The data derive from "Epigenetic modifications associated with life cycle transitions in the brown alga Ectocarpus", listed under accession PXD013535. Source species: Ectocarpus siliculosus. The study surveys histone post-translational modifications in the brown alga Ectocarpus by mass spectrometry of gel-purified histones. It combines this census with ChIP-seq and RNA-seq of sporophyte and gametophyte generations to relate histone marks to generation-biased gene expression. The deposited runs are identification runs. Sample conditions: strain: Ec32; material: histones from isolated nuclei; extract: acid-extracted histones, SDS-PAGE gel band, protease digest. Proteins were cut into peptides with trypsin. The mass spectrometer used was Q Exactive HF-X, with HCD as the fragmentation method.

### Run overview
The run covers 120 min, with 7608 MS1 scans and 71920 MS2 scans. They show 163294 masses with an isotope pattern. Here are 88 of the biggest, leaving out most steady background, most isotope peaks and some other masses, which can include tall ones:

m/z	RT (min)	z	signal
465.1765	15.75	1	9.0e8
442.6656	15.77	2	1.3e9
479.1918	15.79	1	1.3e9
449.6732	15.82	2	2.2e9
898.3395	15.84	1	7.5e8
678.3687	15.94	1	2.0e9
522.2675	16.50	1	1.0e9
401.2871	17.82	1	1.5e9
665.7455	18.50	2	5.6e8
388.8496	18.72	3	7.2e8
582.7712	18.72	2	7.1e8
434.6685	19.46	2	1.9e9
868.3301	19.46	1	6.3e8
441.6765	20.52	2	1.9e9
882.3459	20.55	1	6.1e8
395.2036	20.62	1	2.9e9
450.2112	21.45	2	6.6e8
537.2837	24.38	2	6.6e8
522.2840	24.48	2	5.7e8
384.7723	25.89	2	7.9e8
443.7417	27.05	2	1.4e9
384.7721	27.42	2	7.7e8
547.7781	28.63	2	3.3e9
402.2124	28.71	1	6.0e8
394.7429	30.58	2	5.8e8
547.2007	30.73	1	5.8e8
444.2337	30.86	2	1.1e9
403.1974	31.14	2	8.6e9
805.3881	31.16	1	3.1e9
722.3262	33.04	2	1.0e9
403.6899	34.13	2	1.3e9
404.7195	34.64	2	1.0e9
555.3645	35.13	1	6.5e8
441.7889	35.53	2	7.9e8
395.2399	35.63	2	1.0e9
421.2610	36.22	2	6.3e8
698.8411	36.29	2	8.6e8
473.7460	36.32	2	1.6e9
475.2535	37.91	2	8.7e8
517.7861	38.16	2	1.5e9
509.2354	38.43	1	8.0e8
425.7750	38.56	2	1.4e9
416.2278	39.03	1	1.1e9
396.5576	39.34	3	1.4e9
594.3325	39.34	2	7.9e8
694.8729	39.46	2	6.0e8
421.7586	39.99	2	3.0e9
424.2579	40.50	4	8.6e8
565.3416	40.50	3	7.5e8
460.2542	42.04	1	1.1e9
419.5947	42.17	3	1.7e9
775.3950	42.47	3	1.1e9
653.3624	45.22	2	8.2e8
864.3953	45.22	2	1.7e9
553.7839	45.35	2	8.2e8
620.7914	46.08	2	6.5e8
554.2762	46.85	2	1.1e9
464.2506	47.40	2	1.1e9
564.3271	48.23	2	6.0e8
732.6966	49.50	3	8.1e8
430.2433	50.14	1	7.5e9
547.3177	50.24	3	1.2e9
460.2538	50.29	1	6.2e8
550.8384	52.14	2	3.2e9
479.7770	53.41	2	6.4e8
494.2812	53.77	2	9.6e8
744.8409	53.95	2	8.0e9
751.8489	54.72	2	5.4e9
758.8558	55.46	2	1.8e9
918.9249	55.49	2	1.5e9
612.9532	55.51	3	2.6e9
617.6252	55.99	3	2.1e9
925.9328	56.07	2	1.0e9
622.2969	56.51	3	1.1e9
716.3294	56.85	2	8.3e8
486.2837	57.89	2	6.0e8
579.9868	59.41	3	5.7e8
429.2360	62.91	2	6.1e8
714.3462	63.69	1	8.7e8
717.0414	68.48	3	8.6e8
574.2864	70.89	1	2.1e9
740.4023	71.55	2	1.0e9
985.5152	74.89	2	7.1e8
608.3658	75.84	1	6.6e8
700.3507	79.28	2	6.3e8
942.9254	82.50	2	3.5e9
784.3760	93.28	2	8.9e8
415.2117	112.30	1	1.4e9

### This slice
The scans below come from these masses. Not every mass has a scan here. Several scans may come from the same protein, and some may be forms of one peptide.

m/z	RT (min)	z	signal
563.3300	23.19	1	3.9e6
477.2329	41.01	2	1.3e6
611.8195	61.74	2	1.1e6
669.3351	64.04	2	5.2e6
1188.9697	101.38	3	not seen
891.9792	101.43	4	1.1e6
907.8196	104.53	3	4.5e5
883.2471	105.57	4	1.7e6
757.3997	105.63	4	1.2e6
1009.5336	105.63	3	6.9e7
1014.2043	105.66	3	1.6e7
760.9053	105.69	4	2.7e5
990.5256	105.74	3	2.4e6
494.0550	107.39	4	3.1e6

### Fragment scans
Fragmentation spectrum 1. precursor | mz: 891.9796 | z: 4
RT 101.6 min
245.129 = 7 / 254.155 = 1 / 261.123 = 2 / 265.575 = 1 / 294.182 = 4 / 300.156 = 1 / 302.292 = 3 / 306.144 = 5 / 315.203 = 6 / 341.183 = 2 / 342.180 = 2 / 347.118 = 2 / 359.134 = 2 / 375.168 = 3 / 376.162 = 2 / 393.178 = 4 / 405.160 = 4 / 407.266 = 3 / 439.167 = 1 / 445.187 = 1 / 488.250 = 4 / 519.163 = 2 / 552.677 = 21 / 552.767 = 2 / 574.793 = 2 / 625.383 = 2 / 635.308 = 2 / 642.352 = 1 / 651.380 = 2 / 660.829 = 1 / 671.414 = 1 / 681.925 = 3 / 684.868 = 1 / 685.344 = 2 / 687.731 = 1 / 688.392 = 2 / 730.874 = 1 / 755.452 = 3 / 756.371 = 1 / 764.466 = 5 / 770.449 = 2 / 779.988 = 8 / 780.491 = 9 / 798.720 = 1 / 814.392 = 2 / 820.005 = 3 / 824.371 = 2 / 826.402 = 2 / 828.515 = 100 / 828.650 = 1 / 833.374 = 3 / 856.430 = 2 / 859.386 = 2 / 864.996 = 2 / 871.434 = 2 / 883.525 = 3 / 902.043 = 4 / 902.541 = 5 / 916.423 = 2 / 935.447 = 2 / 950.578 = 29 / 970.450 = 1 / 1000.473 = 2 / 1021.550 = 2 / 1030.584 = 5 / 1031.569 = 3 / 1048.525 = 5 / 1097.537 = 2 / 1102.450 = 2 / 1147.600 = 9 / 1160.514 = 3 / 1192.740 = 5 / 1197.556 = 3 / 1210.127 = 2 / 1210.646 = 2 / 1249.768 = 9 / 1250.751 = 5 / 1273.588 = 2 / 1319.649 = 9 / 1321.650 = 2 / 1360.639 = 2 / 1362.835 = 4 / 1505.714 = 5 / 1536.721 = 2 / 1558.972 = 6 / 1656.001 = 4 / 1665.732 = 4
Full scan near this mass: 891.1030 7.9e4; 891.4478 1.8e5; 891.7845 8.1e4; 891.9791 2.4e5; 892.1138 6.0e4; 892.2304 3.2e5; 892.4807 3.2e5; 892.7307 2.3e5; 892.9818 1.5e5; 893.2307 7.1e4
Ranked matches: {"SAFSLEDGKLVGDWC[Carbamidomethyl]PFPPVLGPLVLGRLEPAK": 0.99}
Annotation:
y16++ 828.515
y18++ 950.578
y16+++ 552.677
b13+ 1319.649
b11+ 1147.600
y12+ 1249.768
y15++ isotope 780.491
y15++ 779.988
int PF 245.129
y3+ 315.203
y15+ 1558.972
b3+ 306.144
b10+ 1048.525
y11+ 1192.740
y19++ 1030.584
y17++ isotope 902.541
b14+ 1505.714
b5-H2O+ 488.250
b15+ 1665.732
int C[Carbamidomethyl]PF 405.160
int PPV 294.182
y13+ 1362.835
b4+ 393.178
y16+ 1656.001
y17++ 902.043
int PPVL 407.266
y8+ 883.525
y13++ 681.925
b4-H2O+ 375.168
y16-NH3++ 820.005
b15++ 833.374
y12++ 625.383
int WC[Carbamidomethyl] 347.118
int PFP 342.180
int GDW 359.134
b9+ 935.447
b15-H2O++ 824.371
y7+ 770.449
int GDWC[Carbamidomethyl] 519.163
b6+ 635.308

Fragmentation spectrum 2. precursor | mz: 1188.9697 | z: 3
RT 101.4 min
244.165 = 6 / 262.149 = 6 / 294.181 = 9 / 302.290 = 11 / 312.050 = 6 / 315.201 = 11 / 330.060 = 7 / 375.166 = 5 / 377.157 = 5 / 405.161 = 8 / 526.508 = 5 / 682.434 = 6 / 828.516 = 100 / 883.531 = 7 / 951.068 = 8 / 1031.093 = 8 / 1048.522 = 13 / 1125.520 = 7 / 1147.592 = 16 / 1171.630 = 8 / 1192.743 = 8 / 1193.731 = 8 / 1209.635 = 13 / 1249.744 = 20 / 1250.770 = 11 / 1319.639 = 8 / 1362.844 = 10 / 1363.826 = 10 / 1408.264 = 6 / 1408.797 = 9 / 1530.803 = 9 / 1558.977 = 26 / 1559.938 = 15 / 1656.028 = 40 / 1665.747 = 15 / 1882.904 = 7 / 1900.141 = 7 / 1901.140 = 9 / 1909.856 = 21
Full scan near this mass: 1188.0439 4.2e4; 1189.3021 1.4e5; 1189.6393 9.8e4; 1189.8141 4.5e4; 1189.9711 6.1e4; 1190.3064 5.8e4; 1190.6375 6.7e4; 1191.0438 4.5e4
Same neutral mass as scan 1, in a different charge state and at about the same time. Recurring here: scan 1's y3+, y8+, y11+, y12+, y13+, y15+, y16+ and y16++.
Ranked matches: {"SAFSLEDGKLVGDWC[Carbamidomethyl]PFPPVLGPLVLGRLEPAK": 0.90}
Annotation:
y16++ 828.516
y16+ 1656.028
y15+ 1558.977
b17+ 1909.856
y12+ 1249.744
b11+ 1147.592
b15+ 1665.747
b10+ 1048.522
y22++ 1209.635
y3+ 315.201
y13+ 1362.844
y18+ isotope 1901.140
int PPV 294.181
b13+ 1319.639
y11+ 1192.743
y8+ 883.531
y18+ 1900.141
y26++ 1408.264
b4-H2O+ 375.166

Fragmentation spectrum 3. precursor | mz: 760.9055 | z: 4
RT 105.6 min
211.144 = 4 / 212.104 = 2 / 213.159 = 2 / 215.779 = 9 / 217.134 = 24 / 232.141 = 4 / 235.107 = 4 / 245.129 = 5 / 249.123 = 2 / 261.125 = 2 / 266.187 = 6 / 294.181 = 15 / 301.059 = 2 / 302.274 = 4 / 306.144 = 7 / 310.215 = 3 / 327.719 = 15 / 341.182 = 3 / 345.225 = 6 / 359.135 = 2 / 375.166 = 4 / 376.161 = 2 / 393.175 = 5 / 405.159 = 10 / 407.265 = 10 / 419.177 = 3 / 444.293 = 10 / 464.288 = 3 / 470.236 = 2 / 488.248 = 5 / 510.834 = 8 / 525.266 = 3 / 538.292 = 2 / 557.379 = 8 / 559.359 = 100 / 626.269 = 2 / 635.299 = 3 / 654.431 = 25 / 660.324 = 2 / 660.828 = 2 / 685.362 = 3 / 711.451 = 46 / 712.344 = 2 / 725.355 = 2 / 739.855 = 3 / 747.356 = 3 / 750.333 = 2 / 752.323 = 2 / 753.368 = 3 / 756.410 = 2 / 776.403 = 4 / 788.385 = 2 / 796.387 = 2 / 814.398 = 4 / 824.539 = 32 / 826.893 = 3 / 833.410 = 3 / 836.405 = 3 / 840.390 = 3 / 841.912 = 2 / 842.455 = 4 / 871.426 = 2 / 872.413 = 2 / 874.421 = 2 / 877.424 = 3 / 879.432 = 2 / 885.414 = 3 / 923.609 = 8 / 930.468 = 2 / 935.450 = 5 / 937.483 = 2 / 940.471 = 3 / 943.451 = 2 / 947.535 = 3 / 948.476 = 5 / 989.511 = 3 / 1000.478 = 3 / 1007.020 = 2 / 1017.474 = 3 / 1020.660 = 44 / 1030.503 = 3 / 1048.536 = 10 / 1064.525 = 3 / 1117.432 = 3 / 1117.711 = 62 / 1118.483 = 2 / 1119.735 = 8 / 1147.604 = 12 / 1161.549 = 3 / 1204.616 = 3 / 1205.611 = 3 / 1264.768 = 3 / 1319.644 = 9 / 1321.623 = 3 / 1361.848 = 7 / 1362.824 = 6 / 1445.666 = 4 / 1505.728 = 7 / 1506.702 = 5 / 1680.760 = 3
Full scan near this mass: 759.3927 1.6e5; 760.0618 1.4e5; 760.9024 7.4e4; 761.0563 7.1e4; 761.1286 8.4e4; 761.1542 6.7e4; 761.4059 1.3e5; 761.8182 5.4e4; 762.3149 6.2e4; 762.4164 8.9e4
Against scan 1, the neutral mass is about 524.30 Da lighter. The peaks in common include scan 1's b3+, b4+, b6+, b9+, b10+ and b11+.
Ranked matches: {"SAFSLEDGKLVGD[Methyl]WC[Carbamidomethyl]PFPPVLGPLVLGR": 0.95}
Annotation:
y11++ 559.359
y11+ 1117.711
y7+ 711.451
y10+ 1020.660
y8+ 824.539
y6+ 654.431
int PF-CO 217.134
int PPV 294.181
y6++ 327.719
b11+ 1147.604
b10+ 1048.536
y4+ 444.293
int C[Carbamidomethyl]PF 405.159
int PPVL 407.265
y9+ 923.609
y5+ 557.379
y10++ 510.834
y13+ 1361.848
b3+ 306.144
y3+ 345.225
b4+ 393.175
b9+ 935.450
b5-H2O+ 488.248
int PF 245.129
b4-H2O+ 375.166
y2+ 232.141
int PL 211.144
int FS 235.107
b12+ isotope 1205.611
y12+ 1264.768
int PPVLG 464.288
b12+ 1204.616
b15++ 840.390
b6+ 635.299
int PVL 310.215
b7+ 750.333
int LV 213.159
prec-H2O++++ 756.410

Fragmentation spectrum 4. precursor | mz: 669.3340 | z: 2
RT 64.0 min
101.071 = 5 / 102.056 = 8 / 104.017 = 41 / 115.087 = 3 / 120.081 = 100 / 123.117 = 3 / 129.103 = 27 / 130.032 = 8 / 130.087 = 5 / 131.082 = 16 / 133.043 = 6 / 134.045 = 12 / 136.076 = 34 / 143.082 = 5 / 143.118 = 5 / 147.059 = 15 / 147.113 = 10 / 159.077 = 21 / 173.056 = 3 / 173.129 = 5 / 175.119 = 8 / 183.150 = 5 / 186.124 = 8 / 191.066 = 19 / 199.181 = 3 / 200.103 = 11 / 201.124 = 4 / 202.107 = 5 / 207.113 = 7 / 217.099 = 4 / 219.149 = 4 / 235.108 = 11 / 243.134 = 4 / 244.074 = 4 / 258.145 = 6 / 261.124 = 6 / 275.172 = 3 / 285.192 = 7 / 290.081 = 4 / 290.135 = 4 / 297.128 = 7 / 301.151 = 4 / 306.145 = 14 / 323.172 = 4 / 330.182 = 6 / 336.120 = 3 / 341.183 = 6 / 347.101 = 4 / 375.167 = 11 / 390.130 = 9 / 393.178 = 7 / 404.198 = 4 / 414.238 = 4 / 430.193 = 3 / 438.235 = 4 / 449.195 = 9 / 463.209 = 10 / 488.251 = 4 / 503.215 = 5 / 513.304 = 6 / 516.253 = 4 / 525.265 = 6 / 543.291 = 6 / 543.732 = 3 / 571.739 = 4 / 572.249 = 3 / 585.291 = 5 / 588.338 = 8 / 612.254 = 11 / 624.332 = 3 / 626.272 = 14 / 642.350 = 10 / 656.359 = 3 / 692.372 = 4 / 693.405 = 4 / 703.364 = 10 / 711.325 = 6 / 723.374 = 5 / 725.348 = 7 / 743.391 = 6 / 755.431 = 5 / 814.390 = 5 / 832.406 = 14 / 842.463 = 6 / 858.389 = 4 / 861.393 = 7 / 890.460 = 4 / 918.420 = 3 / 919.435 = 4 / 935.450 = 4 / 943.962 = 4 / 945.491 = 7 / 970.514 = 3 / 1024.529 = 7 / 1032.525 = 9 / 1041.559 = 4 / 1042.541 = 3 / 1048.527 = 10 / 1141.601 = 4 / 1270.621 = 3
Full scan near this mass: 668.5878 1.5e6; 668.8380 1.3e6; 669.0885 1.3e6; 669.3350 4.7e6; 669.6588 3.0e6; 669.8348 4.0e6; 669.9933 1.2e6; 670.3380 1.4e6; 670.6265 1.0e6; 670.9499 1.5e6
Relative to scan 1, the neutral mass is about 2227.24 Da lighter. Shared peaks include scan 1's b3+, b4+, b9+ and b10+.
Ranked matches: {"SAFSLEDGKLVGD": 0.99}
Annotation:
immonium F 120.081
b2+ 159.077
y2+ 191.066
a2+ 131.082
y8+ 832.406
b3+ 306.145
y1+ 134.045
b4-H2O+ 375.167
y7+ 703.364
b10+ 1048.527
y10+ 1032.525
immonium E 102.056
y6+ 588.338
y9+ 945.491
b4+ 393.178
y5-H2O+ 513.304
y8-H2O+ 814.390
b9+ 935.450
int DGK 301.151
int DGKL 414.238
b5-H2O+ 488.251
b10-NH3++ 516.253
y3+ 290.135
y2-H2O+ 173.056
b9-NH3+ 918.420
int EDGK 430.193

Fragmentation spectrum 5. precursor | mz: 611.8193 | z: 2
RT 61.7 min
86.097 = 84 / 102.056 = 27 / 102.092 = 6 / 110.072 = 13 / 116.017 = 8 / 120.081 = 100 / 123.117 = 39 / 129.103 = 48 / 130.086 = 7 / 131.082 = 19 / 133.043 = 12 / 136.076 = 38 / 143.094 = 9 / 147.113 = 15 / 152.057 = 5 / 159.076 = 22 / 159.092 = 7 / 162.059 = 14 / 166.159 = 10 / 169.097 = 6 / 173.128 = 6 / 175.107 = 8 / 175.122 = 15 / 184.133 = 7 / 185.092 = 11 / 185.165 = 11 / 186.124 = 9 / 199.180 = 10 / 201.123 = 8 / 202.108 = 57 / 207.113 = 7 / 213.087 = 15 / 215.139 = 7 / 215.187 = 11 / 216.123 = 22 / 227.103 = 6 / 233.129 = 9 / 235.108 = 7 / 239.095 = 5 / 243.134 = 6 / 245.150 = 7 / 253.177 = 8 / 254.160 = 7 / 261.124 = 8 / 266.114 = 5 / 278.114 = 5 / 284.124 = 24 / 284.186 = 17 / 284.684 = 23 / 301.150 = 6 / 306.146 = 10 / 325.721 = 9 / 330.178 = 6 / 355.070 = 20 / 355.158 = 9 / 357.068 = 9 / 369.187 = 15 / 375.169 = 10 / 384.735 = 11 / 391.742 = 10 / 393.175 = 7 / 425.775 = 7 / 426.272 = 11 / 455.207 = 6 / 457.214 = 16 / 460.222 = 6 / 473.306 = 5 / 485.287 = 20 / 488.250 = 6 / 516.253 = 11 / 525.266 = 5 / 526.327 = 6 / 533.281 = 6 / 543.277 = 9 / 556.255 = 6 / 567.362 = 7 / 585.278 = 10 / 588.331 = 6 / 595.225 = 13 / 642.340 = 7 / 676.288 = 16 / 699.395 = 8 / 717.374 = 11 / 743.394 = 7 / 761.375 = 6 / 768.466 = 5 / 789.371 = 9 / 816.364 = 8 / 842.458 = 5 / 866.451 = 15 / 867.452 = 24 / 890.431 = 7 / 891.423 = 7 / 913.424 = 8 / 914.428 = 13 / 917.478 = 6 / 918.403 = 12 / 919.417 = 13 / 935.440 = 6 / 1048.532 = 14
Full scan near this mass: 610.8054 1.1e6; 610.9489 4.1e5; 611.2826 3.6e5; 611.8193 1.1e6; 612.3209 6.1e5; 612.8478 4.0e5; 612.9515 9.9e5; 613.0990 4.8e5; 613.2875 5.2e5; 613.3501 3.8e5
Against scan 4, the neutral mass is about 115.03 Da lighter. Shared peaks include that scan's b2+, b3+, b4+, b9+ and b10+. Shifted by that mass: scan 4's y3+ to 175.107 (y2+ here), y6+ to 473.306 (y5+ here), y7+ to 588.331 (y6+ here), y8+ to 717.374 (y7+ here), y10+ to 917.478 (y9+ here).
Ranked matches: {"SAFSLEDGKLVG": 0.90}
Annotation:
immonium F 120.081
immonium L/I 86.097
immonium E 102.056
b2+ 159.076
a2+ 131.082
b10+ 1048.532
b9-NH3+ 918.403
b10-NH3++ 516.253
y7+ 717.374
b4-H2O+ 375.169
b3+ 306.146
y2+ 175.107
b4+ 393.175
y6+ 588.331
y9+ 917.478
int DGK 301.150
b9+ 935.440
b5-H2O+ 488.250
y5+ 473.306

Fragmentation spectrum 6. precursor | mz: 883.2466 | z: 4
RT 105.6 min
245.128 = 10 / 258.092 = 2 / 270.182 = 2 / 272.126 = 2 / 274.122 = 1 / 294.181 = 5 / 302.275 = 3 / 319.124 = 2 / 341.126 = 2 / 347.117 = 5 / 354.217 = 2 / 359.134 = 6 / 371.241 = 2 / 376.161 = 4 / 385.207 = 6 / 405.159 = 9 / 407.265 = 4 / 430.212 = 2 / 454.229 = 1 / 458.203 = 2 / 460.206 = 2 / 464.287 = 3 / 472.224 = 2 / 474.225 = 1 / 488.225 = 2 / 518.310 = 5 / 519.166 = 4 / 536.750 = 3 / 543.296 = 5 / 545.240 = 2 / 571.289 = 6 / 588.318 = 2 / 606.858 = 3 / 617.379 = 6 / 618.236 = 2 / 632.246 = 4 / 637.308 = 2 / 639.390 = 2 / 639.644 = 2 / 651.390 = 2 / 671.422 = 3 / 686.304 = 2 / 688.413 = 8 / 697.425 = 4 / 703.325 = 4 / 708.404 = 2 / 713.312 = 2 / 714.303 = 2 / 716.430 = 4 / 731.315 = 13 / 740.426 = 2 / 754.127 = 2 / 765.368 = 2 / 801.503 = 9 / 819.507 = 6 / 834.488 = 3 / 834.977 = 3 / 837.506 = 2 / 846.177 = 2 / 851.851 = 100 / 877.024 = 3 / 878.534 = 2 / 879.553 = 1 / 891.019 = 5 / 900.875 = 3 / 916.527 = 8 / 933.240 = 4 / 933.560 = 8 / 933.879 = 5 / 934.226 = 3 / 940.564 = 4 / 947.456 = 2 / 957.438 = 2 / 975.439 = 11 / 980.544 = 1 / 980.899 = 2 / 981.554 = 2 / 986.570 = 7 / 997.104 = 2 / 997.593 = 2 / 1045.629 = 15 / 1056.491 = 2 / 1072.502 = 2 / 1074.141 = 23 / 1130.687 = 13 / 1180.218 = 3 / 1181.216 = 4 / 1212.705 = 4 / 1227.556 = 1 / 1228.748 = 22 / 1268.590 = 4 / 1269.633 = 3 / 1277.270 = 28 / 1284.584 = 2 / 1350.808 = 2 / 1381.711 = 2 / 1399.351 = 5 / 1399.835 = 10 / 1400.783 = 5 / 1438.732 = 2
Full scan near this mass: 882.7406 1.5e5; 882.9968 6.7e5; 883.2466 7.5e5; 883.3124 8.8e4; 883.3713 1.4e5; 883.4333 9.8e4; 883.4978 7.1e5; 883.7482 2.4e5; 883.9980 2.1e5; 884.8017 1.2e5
Ranked matches: {"LVGDWC[Carbamidomethyl]PFPPVLGPLVLGRLEPAKDLAVFPVR via the M+2 peak": 0.99}
Annotation:
y24+++ 851.851
y24++ 1277.270
y20++ 1074.141
y23++ 1228.748
y19++ 1045.629
y21++ 1130.687
b6+ 731.315
b8+ 975.439
int PF 245.128
y7+ 801.503
int C[Carbamidomethyl]PF 405.159
y6+ 688.413
y8+ 916.527
y27+++ 986.570
b4+ 385.207
b5+ 571.289
int GDW 359.134
y5+ 617.379
y23+++ 819.507
int WC[Carbamidomethyl] 347.117
int PPV 294.181
y4+ 518.310
a5+ 543.296
y26++ 1399.351
y16++ 891.019
int PPVL 407.265
y19+++ 697.425
y11+ 1212.705
int GDWC[Carbamidomethyl] 519.166
y17++ 940.564
y20+++ 716.430
a6+ 703.325
y22++ 1180.218
y11++ 606.858
y25+++ 900.875
y15++ 834.488
int PPVLG 464.287
b6-H2O+ 713.312
int PFPPVL 651.390
y3-NH3+ 354.217
b13+ 1438.732
y25++ 1350.808
y18++ 997.104
b9+ 1072.502
int VGDW 458.203
int VGD 272.126
y21+++ 754.127
int WC[Carbamidomethyl]-CO 319.124
b3+ 270.182
int C[Carbamidomethyl]P 258.092
y3+ 371.241
b12+ 1381.711
b8-H2O+ 957.438

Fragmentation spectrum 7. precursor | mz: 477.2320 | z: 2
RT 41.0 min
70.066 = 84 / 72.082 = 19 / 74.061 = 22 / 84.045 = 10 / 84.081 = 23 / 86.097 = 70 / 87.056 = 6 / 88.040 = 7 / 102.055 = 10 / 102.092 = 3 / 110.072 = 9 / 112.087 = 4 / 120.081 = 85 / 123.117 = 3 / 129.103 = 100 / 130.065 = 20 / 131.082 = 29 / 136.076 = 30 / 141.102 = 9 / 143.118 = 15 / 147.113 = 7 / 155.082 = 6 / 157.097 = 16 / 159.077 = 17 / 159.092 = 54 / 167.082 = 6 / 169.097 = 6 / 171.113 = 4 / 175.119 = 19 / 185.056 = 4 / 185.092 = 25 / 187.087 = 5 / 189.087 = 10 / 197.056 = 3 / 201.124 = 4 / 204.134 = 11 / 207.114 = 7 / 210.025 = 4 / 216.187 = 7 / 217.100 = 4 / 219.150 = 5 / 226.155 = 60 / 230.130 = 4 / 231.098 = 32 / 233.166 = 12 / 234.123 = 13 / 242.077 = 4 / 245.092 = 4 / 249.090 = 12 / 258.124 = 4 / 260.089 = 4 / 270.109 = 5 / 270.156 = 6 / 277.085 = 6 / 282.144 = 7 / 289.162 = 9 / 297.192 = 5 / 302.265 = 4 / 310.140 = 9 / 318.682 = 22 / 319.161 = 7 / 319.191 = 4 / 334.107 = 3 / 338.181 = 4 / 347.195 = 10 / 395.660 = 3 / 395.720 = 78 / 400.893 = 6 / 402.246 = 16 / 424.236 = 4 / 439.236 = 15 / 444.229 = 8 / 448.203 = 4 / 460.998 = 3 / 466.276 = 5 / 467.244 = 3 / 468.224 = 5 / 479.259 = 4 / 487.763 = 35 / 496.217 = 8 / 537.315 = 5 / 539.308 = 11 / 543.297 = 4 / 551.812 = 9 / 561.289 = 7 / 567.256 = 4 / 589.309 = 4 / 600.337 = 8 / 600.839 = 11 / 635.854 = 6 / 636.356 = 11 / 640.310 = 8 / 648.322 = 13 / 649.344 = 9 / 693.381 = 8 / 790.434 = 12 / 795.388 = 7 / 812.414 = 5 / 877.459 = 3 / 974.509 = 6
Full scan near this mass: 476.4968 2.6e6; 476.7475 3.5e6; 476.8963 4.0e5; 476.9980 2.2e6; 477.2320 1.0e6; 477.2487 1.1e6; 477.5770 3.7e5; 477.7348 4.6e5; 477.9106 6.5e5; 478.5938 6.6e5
Relative to scan 5, the neutral mass is about 269.17 Da lighter. Shared peaks include scan 5's b2+. Moved by the same mass: that scan's y5+ to 204.134 (y2+ here), y6+ to 319.161 (y3+ here), y7+ to 448.203 (y4+ here).
Ranked matches: {"SAFSLEDGK": 0.99}
Annotation:
y1-H2O+ 129.103
immonium F 120.081
immonium L/I 86.097
a2+ 131.082
immonium K-NH3 84.081
b2+ 159.077
y6+ 648.322
y2+ 204.134
immonium E-H2O 84.045
immonium E 102.055
y5+ 561.289
immonium D 88.040
y7+ 795.388
y3+ 319.161
y1+ 147.113
prec-H2O++ 468.224
y4+ 448.203
Probably co-isolated: M[Oxidation]EGIWAPKPSPGPHLNR (4+, m/z 476.50): y1+ 175.119, b2+ 277.085, y2+ 289.162, b3+ 334.107, y3+ 402.246, y4+ 539.308, y5+ 636.356, y6+ 693.381, y7+ 790.434, y8+ 877.459

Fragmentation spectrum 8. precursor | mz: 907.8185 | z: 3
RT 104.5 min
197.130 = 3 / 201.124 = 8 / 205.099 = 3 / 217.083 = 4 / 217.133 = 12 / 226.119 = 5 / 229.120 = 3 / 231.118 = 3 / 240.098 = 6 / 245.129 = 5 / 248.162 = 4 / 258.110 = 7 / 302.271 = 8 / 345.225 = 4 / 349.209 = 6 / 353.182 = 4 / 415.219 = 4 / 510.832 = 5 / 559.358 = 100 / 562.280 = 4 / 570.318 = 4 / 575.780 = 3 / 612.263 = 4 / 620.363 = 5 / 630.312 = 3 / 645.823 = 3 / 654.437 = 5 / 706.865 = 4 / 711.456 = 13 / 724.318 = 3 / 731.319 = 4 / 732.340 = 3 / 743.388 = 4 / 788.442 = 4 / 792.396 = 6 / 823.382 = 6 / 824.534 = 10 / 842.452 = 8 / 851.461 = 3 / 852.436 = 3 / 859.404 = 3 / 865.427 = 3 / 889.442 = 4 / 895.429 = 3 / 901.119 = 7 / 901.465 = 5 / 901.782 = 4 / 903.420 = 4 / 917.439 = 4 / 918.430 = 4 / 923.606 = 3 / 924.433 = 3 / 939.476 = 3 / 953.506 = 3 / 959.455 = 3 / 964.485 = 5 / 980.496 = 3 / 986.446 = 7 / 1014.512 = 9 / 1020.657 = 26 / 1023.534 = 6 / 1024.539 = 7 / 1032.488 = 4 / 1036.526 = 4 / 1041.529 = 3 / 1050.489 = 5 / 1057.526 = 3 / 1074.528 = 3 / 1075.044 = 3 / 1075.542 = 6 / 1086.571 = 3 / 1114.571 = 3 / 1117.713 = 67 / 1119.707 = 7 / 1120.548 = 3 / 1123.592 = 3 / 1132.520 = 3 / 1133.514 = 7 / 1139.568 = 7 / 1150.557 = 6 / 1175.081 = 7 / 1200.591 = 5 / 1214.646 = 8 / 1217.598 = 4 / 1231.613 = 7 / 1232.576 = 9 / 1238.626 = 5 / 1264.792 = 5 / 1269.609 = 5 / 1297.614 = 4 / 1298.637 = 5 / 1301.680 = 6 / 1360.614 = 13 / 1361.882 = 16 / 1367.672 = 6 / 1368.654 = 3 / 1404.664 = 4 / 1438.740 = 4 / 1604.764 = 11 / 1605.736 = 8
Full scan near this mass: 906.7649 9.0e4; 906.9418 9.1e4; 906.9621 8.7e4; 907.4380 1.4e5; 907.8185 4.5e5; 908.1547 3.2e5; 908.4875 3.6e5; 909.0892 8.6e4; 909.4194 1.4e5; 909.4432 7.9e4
Relative to scan 3, this peptide measures about 319.16 Da lighter. Recurring here: scan 3's y7+, y8+, y9+, y10+, y10++, y11+, y11++ and y12+.
Ranked matches: {"SLEDGKLVGDWC[Carbamidomethyl]PFPPVLGPLVLGR": 0.99}
Annotation:
y11++ 559.358
y11+ 1117.713
y10+ 1020.657
b12+ 1360.614
y7+ 711.456
int PF-CO 217.133
b14+ 1604.764
y8+ 824.534
b10+ 1014.512
b2+ 201.124
b8+ 842.452
b21++ 1139.568
int PF 245.129
y10++ 510.832
b11+ 1200.591
y12+ 1264.792
y6+ 654.437
y3+ 345.225
b7+ 743.388
y9+ 923.606
b6+ 630.312
b20-NH3++ 1074.528
int PV 197.130

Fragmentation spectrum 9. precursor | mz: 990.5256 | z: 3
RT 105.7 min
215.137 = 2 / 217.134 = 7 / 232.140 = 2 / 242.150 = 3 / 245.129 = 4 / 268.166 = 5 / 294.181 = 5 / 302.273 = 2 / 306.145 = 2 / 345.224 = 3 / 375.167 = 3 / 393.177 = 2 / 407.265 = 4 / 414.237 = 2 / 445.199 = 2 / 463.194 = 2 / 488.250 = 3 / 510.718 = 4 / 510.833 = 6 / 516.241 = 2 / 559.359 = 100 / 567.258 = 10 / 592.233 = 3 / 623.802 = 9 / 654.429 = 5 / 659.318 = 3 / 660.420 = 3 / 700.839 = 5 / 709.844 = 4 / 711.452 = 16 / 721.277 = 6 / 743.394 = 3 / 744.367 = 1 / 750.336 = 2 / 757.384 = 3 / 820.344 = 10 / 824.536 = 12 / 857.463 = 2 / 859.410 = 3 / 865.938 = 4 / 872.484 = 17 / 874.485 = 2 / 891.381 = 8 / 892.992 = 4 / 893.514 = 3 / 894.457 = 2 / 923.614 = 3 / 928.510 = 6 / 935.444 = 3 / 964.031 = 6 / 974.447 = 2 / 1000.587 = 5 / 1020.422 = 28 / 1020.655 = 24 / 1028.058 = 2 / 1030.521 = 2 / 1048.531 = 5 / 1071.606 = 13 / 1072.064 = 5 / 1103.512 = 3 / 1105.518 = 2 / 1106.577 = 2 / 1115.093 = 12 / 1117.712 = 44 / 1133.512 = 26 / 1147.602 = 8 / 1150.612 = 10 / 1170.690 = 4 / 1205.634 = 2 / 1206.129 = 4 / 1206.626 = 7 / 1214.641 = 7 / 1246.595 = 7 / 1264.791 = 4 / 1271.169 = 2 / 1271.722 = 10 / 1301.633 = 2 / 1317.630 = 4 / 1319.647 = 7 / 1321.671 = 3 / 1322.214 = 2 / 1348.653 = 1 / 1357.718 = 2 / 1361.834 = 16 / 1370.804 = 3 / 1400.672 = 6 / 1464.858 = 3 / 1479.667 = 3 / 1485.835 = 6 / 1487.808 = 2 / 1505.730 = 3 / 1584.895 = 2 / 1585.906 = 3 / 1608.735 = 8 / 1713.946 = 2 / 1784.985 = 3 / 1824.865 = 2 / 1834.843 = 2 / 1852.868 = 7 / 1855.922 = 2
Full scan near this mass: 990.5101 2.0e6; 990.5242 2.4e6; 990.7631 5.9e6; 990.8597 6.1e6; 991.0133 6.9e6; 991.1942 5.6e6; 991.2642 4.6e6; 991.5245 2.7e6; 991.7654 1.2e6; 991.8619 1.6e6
Against scan 3, this peptide measures about 71.04 Da lighter. Shared peaks include scan 3's y8+, y9+, y10+, y10++, y11+, y11++, y12+ and y13+.
Ranked matches: {"SAFSLEDGKLVGDWCPFPPVLGPLVLGR": 0.99}
Annotation:
y11++ 559.359
y11+ 1117.712
y10+ 1020.655
y13+ 1361.834
y7+ 711.452
y8+ 824.536
b11+ 1147.602
b15+ 1608.735
int PF-CO 217.134
b17+ 1852.868
b13+ 1319.647
y10++ 510.833
int PPV 294.181
int LGP 268.166
y6+ 654.429
b10+ 1048.531
int PPVL 407.265
int PF 245.129
y12+ 1264.791
y9+ 923.614
y3+ 345.224
b9+ 935.444
b14+ 1505.730
b5-H2O+ 488.250
b4-H2O+ 375.167
int DGKL 414.237
b13-H2O+ 1301.633
a17+ 1824.865
b17-H2O+ 1834.843
y2+ 232.140
b3+ 306.145
b10-H2O+ 1030.521
b4+ 393.177
b7+ 750.336
b14-H2O++ 744.367

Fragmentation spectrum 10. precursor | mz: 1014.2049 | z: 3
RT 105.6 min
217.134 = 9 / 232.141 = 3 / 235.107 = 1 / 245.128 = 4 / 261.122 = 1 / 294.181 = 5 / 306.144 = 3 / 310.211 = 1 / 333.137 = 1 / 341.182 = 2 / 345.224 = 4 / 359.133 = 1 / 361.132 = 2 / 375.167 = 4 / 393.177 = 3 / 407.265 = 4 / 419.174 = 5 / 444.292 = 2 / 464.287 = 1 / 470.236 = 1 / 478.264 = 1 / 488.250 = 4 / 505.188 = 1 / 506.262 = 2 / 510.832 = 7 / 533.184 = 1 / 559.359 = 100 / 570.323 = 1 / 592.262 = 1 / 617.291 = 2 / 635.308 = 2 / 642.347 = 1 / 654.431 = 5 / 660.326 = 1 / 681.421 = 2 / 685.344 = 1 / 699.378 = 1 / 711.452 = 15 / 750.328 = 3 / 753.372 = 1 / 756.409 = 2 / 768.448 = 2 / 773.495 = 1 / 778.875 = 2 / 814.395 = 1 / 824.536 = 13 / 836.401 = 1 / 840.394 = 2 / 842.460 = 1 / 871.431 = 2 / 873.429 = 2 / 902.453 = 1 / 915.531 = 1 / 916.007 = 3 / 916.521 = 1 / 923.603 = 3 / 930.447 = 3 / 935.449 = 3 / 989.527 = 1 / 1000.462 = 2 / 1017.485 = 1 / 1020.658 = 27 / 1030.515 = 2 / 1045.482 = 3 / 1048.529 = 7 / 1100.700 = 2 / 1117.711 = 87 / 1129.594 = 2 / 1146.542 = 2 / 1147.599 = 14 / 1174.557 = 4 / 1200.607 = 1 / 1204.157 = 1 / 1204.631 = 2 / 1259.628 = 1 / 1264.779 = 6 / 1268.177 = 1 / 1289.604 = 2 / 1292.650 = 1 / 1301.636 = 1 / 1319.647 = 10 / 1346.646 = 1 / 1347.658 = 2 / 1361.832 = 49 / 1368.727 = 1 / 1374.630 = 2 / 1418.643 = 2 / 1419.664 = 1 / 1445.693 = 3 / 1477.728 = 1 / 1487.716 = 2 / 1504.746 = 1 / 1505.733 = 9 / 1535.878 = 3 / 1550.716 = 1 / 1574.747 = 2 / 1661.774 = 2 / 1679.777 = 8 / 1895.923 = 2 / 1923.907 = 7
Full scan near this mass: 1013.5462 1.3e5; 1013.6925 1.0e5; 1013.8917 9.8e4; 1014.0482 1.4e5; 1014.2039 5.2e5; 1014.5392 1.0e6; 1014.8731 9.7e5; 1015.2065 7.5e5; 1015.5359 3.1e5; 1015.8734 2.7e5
Same neutral mass as scan 3, at another charge and at about the same time. The peaks in common include scan 3's y8+, y9+, y10+, y10++, y11+, y11++, y12+ and y13+.
Ranked matches: {"SAFSLEDGKLVGD[Methyl]WC[Carbamidomethyl]PFPPVLGPLVLGR": 0.99}
Annotation:
y11++ 559.359
y11+ 1117.711
y13+ 1361.832
y10+ 1020.658
y7+ 711.452
b11+ 1147.599
y8+ 824.536
int PF-CO 217.134
b15+ 1679.777
b17+ 1923.907
b10+ 1048.529
y10++ 510.832
y12+ 1264.779
y6+ 654.431
int PPV 294.181
y3+ 345.224
int PF 245.128
int PPVL 407.265
b5-H2O+ 488.250
b4-H2O+ 375.167
b3+ 306.144
y9+ 923.603
b7+ 750.328
b4+ 393.177
b9+ 935.449
y2+ 232.141
b12+ 1204.631
b15++ 840.394
b6+ 635.308
b10-H2O+ 1030.515
b5+ 506.262
b15-H2O+ 1661.774
y13++ 681.421
b6-H2O+ 617.291
b11-H2O+ 1129.594
y4+ 444.292
int PPVLG 464.287
int GD[Methyl]WC[Carbamidomethyl] 533.184
int FS 235.107
y23++ 1268.177
a5+ 478.264
int PVL 310.211

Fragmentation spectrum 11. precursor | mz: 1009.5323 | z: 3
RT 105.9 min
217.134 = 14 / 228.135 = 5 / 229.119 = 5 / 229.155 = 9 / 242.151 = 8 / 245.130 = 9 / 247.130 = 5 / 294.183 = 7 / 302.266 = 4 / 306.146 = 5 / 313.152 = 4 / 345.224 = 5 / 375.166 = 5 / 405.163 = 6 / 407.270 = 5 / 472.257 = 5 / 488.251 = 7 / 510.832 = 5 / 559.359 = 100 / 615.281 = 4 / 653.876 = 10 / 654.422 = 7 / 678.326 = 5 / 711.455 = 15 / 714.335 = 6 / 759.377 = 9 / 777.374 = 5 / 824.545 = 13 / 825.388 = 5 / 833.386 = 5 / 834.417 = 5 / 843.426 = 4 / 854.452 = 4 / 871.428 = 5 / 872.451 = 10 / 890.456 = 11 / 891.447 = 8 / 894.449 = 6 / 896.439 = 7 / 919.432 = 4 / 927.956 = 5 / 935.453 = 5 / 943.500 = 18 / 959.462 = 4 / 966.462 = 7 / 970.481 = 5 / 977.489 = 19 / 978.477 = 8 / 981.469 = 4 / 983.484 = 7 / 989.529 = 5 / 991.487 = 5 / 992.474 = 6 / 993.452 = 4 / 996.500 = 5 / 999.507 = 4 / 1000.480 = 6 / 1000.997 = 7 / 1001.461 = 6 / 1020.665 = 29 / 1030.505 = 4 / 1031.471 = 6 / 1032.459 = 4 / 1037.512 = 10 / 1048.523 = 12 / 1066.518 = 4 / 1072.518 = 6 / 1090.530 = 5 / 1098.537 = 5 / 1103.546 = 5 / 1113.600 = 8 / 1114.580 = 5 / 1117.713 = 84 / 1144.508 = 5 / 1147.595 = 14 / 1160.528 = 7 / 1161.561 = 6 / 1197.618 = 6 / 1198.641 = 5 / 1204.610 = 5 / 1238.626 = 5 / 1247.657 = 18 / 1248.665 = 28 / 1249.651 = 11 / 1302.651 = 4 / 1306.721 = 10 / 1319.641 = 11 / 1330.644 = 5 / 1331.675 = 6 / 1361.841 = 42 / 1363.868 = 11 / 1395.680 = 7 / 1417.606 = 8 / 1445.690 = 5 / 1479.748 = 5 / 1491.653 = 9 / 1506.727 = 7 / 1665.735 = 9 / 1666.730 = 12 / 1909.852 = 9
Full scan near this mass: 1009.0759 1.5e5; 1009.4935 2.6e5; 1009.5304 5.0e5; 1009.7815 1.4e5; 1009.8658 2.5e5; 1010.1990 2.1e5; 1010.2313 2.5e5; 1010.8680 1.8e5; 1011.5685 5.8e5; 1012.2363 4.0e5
Against scan 9, this peptide measures about 57.02 Da heavier. Shared peaks include that scan's y6+, y7+, y8+, y10+, y10++, y11+, y11++ and y13+. Shifted by that mass: scan 9's b15+ to 1665.735, b17+ to 1909.852.
Ranked matches: {"SAFSLEDGKLVGDWC[Carbamidomethyl]PFPPVLGPLVLGR": 0.90}
Annotation:
y11++ 559.359
y11+ 1117.713
y13+ 1361.841
y10+ 1020.665
y7+ 711.455
int PF-CO 217.134
b11+ 1147.595
y8+ 824.545
b10+ 1048.523
b15+ isotope 1666.730
b13+ 1319.641
b17+ 1909.852
b15+ 1665.735
int PF 245.130
b5-H2O+ 488.251
int PPV 294.183
y6+ 654.422
b12+ 1204.610
b9+ 935.453
y10++ 510.832
b4-H2O+ 375.166
b15++ 833.386
y3+ 345.224
b3+ 306.146
b10-H2O+ 1030.505

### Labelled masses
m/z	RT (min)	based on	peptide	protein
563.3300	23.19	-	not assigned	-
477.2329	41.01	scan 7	SAFSLEDGK	Ferredoxin component (D8LQ48)
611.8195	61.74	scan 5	SAFSLEDGKLVG	Ferredoxin component (D8LQ48)
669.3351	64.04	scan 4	SAFSLEDGKLVGD	Ferredoxin component (D8LQ48)
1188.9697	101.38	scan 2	SAFSLEDGKLVGDWC[Carbamidomethyl]PFPPVLGPLVLGRLEPAK	Ferredoxin component (D8LQ48)
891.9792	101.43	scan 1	SAFSLEDGKLVGDWC[Carbamidomethyl]PFPPVLGPLVLGRLEPAK	Ferredoxin component (D8LQ48)
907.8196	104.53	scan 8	SLEDGKLVGDWC[Carbamidomethyl]PFPPVLGPLVLGR	Ferredoxin component (D8LQ48)
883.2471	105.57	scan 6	LVGDWC[Carbamidomethyl]PFPPVLGPLVLGRLEPAKDLAVFPVR via the M+2 peak	Ferredoxin component (D8LQ48)
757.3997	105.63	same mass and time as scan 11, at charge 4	SAFSLEDGKLVGDWC[Carbamidomethyl]PFPPVLGPLVLGR	Ferredoxin component (D8LQ48)
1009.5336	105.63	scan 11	SAFSLEDGKLVGDWC[Carbamidomethyl]PFPPVLGPLVLGR	Ferredoxin component (D8LQ48)
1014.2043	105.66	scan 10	SAFSLEDGKLVGD[Methyl]WC[Carbamidomethyl]PFPPVLGPLVLGR	Ferredoxin component (D8LQ48)
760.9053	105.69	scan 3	SAFSLEDGKLVGD[Methyl]WC[Carbamidomethyl]PFPPVLGPLVLGR	Ferredoxin component (D8LQ48)
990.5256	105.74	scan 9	SAFSLEDGKLVGDWCPFPPVLGPLVLGR	Ferredoxin component (D8LQ48)
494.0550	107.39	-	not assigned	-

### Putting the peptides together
- Scans 1, 2, 3, 4, 5, 6, 7, 8, 9, 10 and 11: 7 peptides of Ferredoxin component (Esi_0059_0038, D8LQ48). These scans cover residues 116-156 of its 194 residues.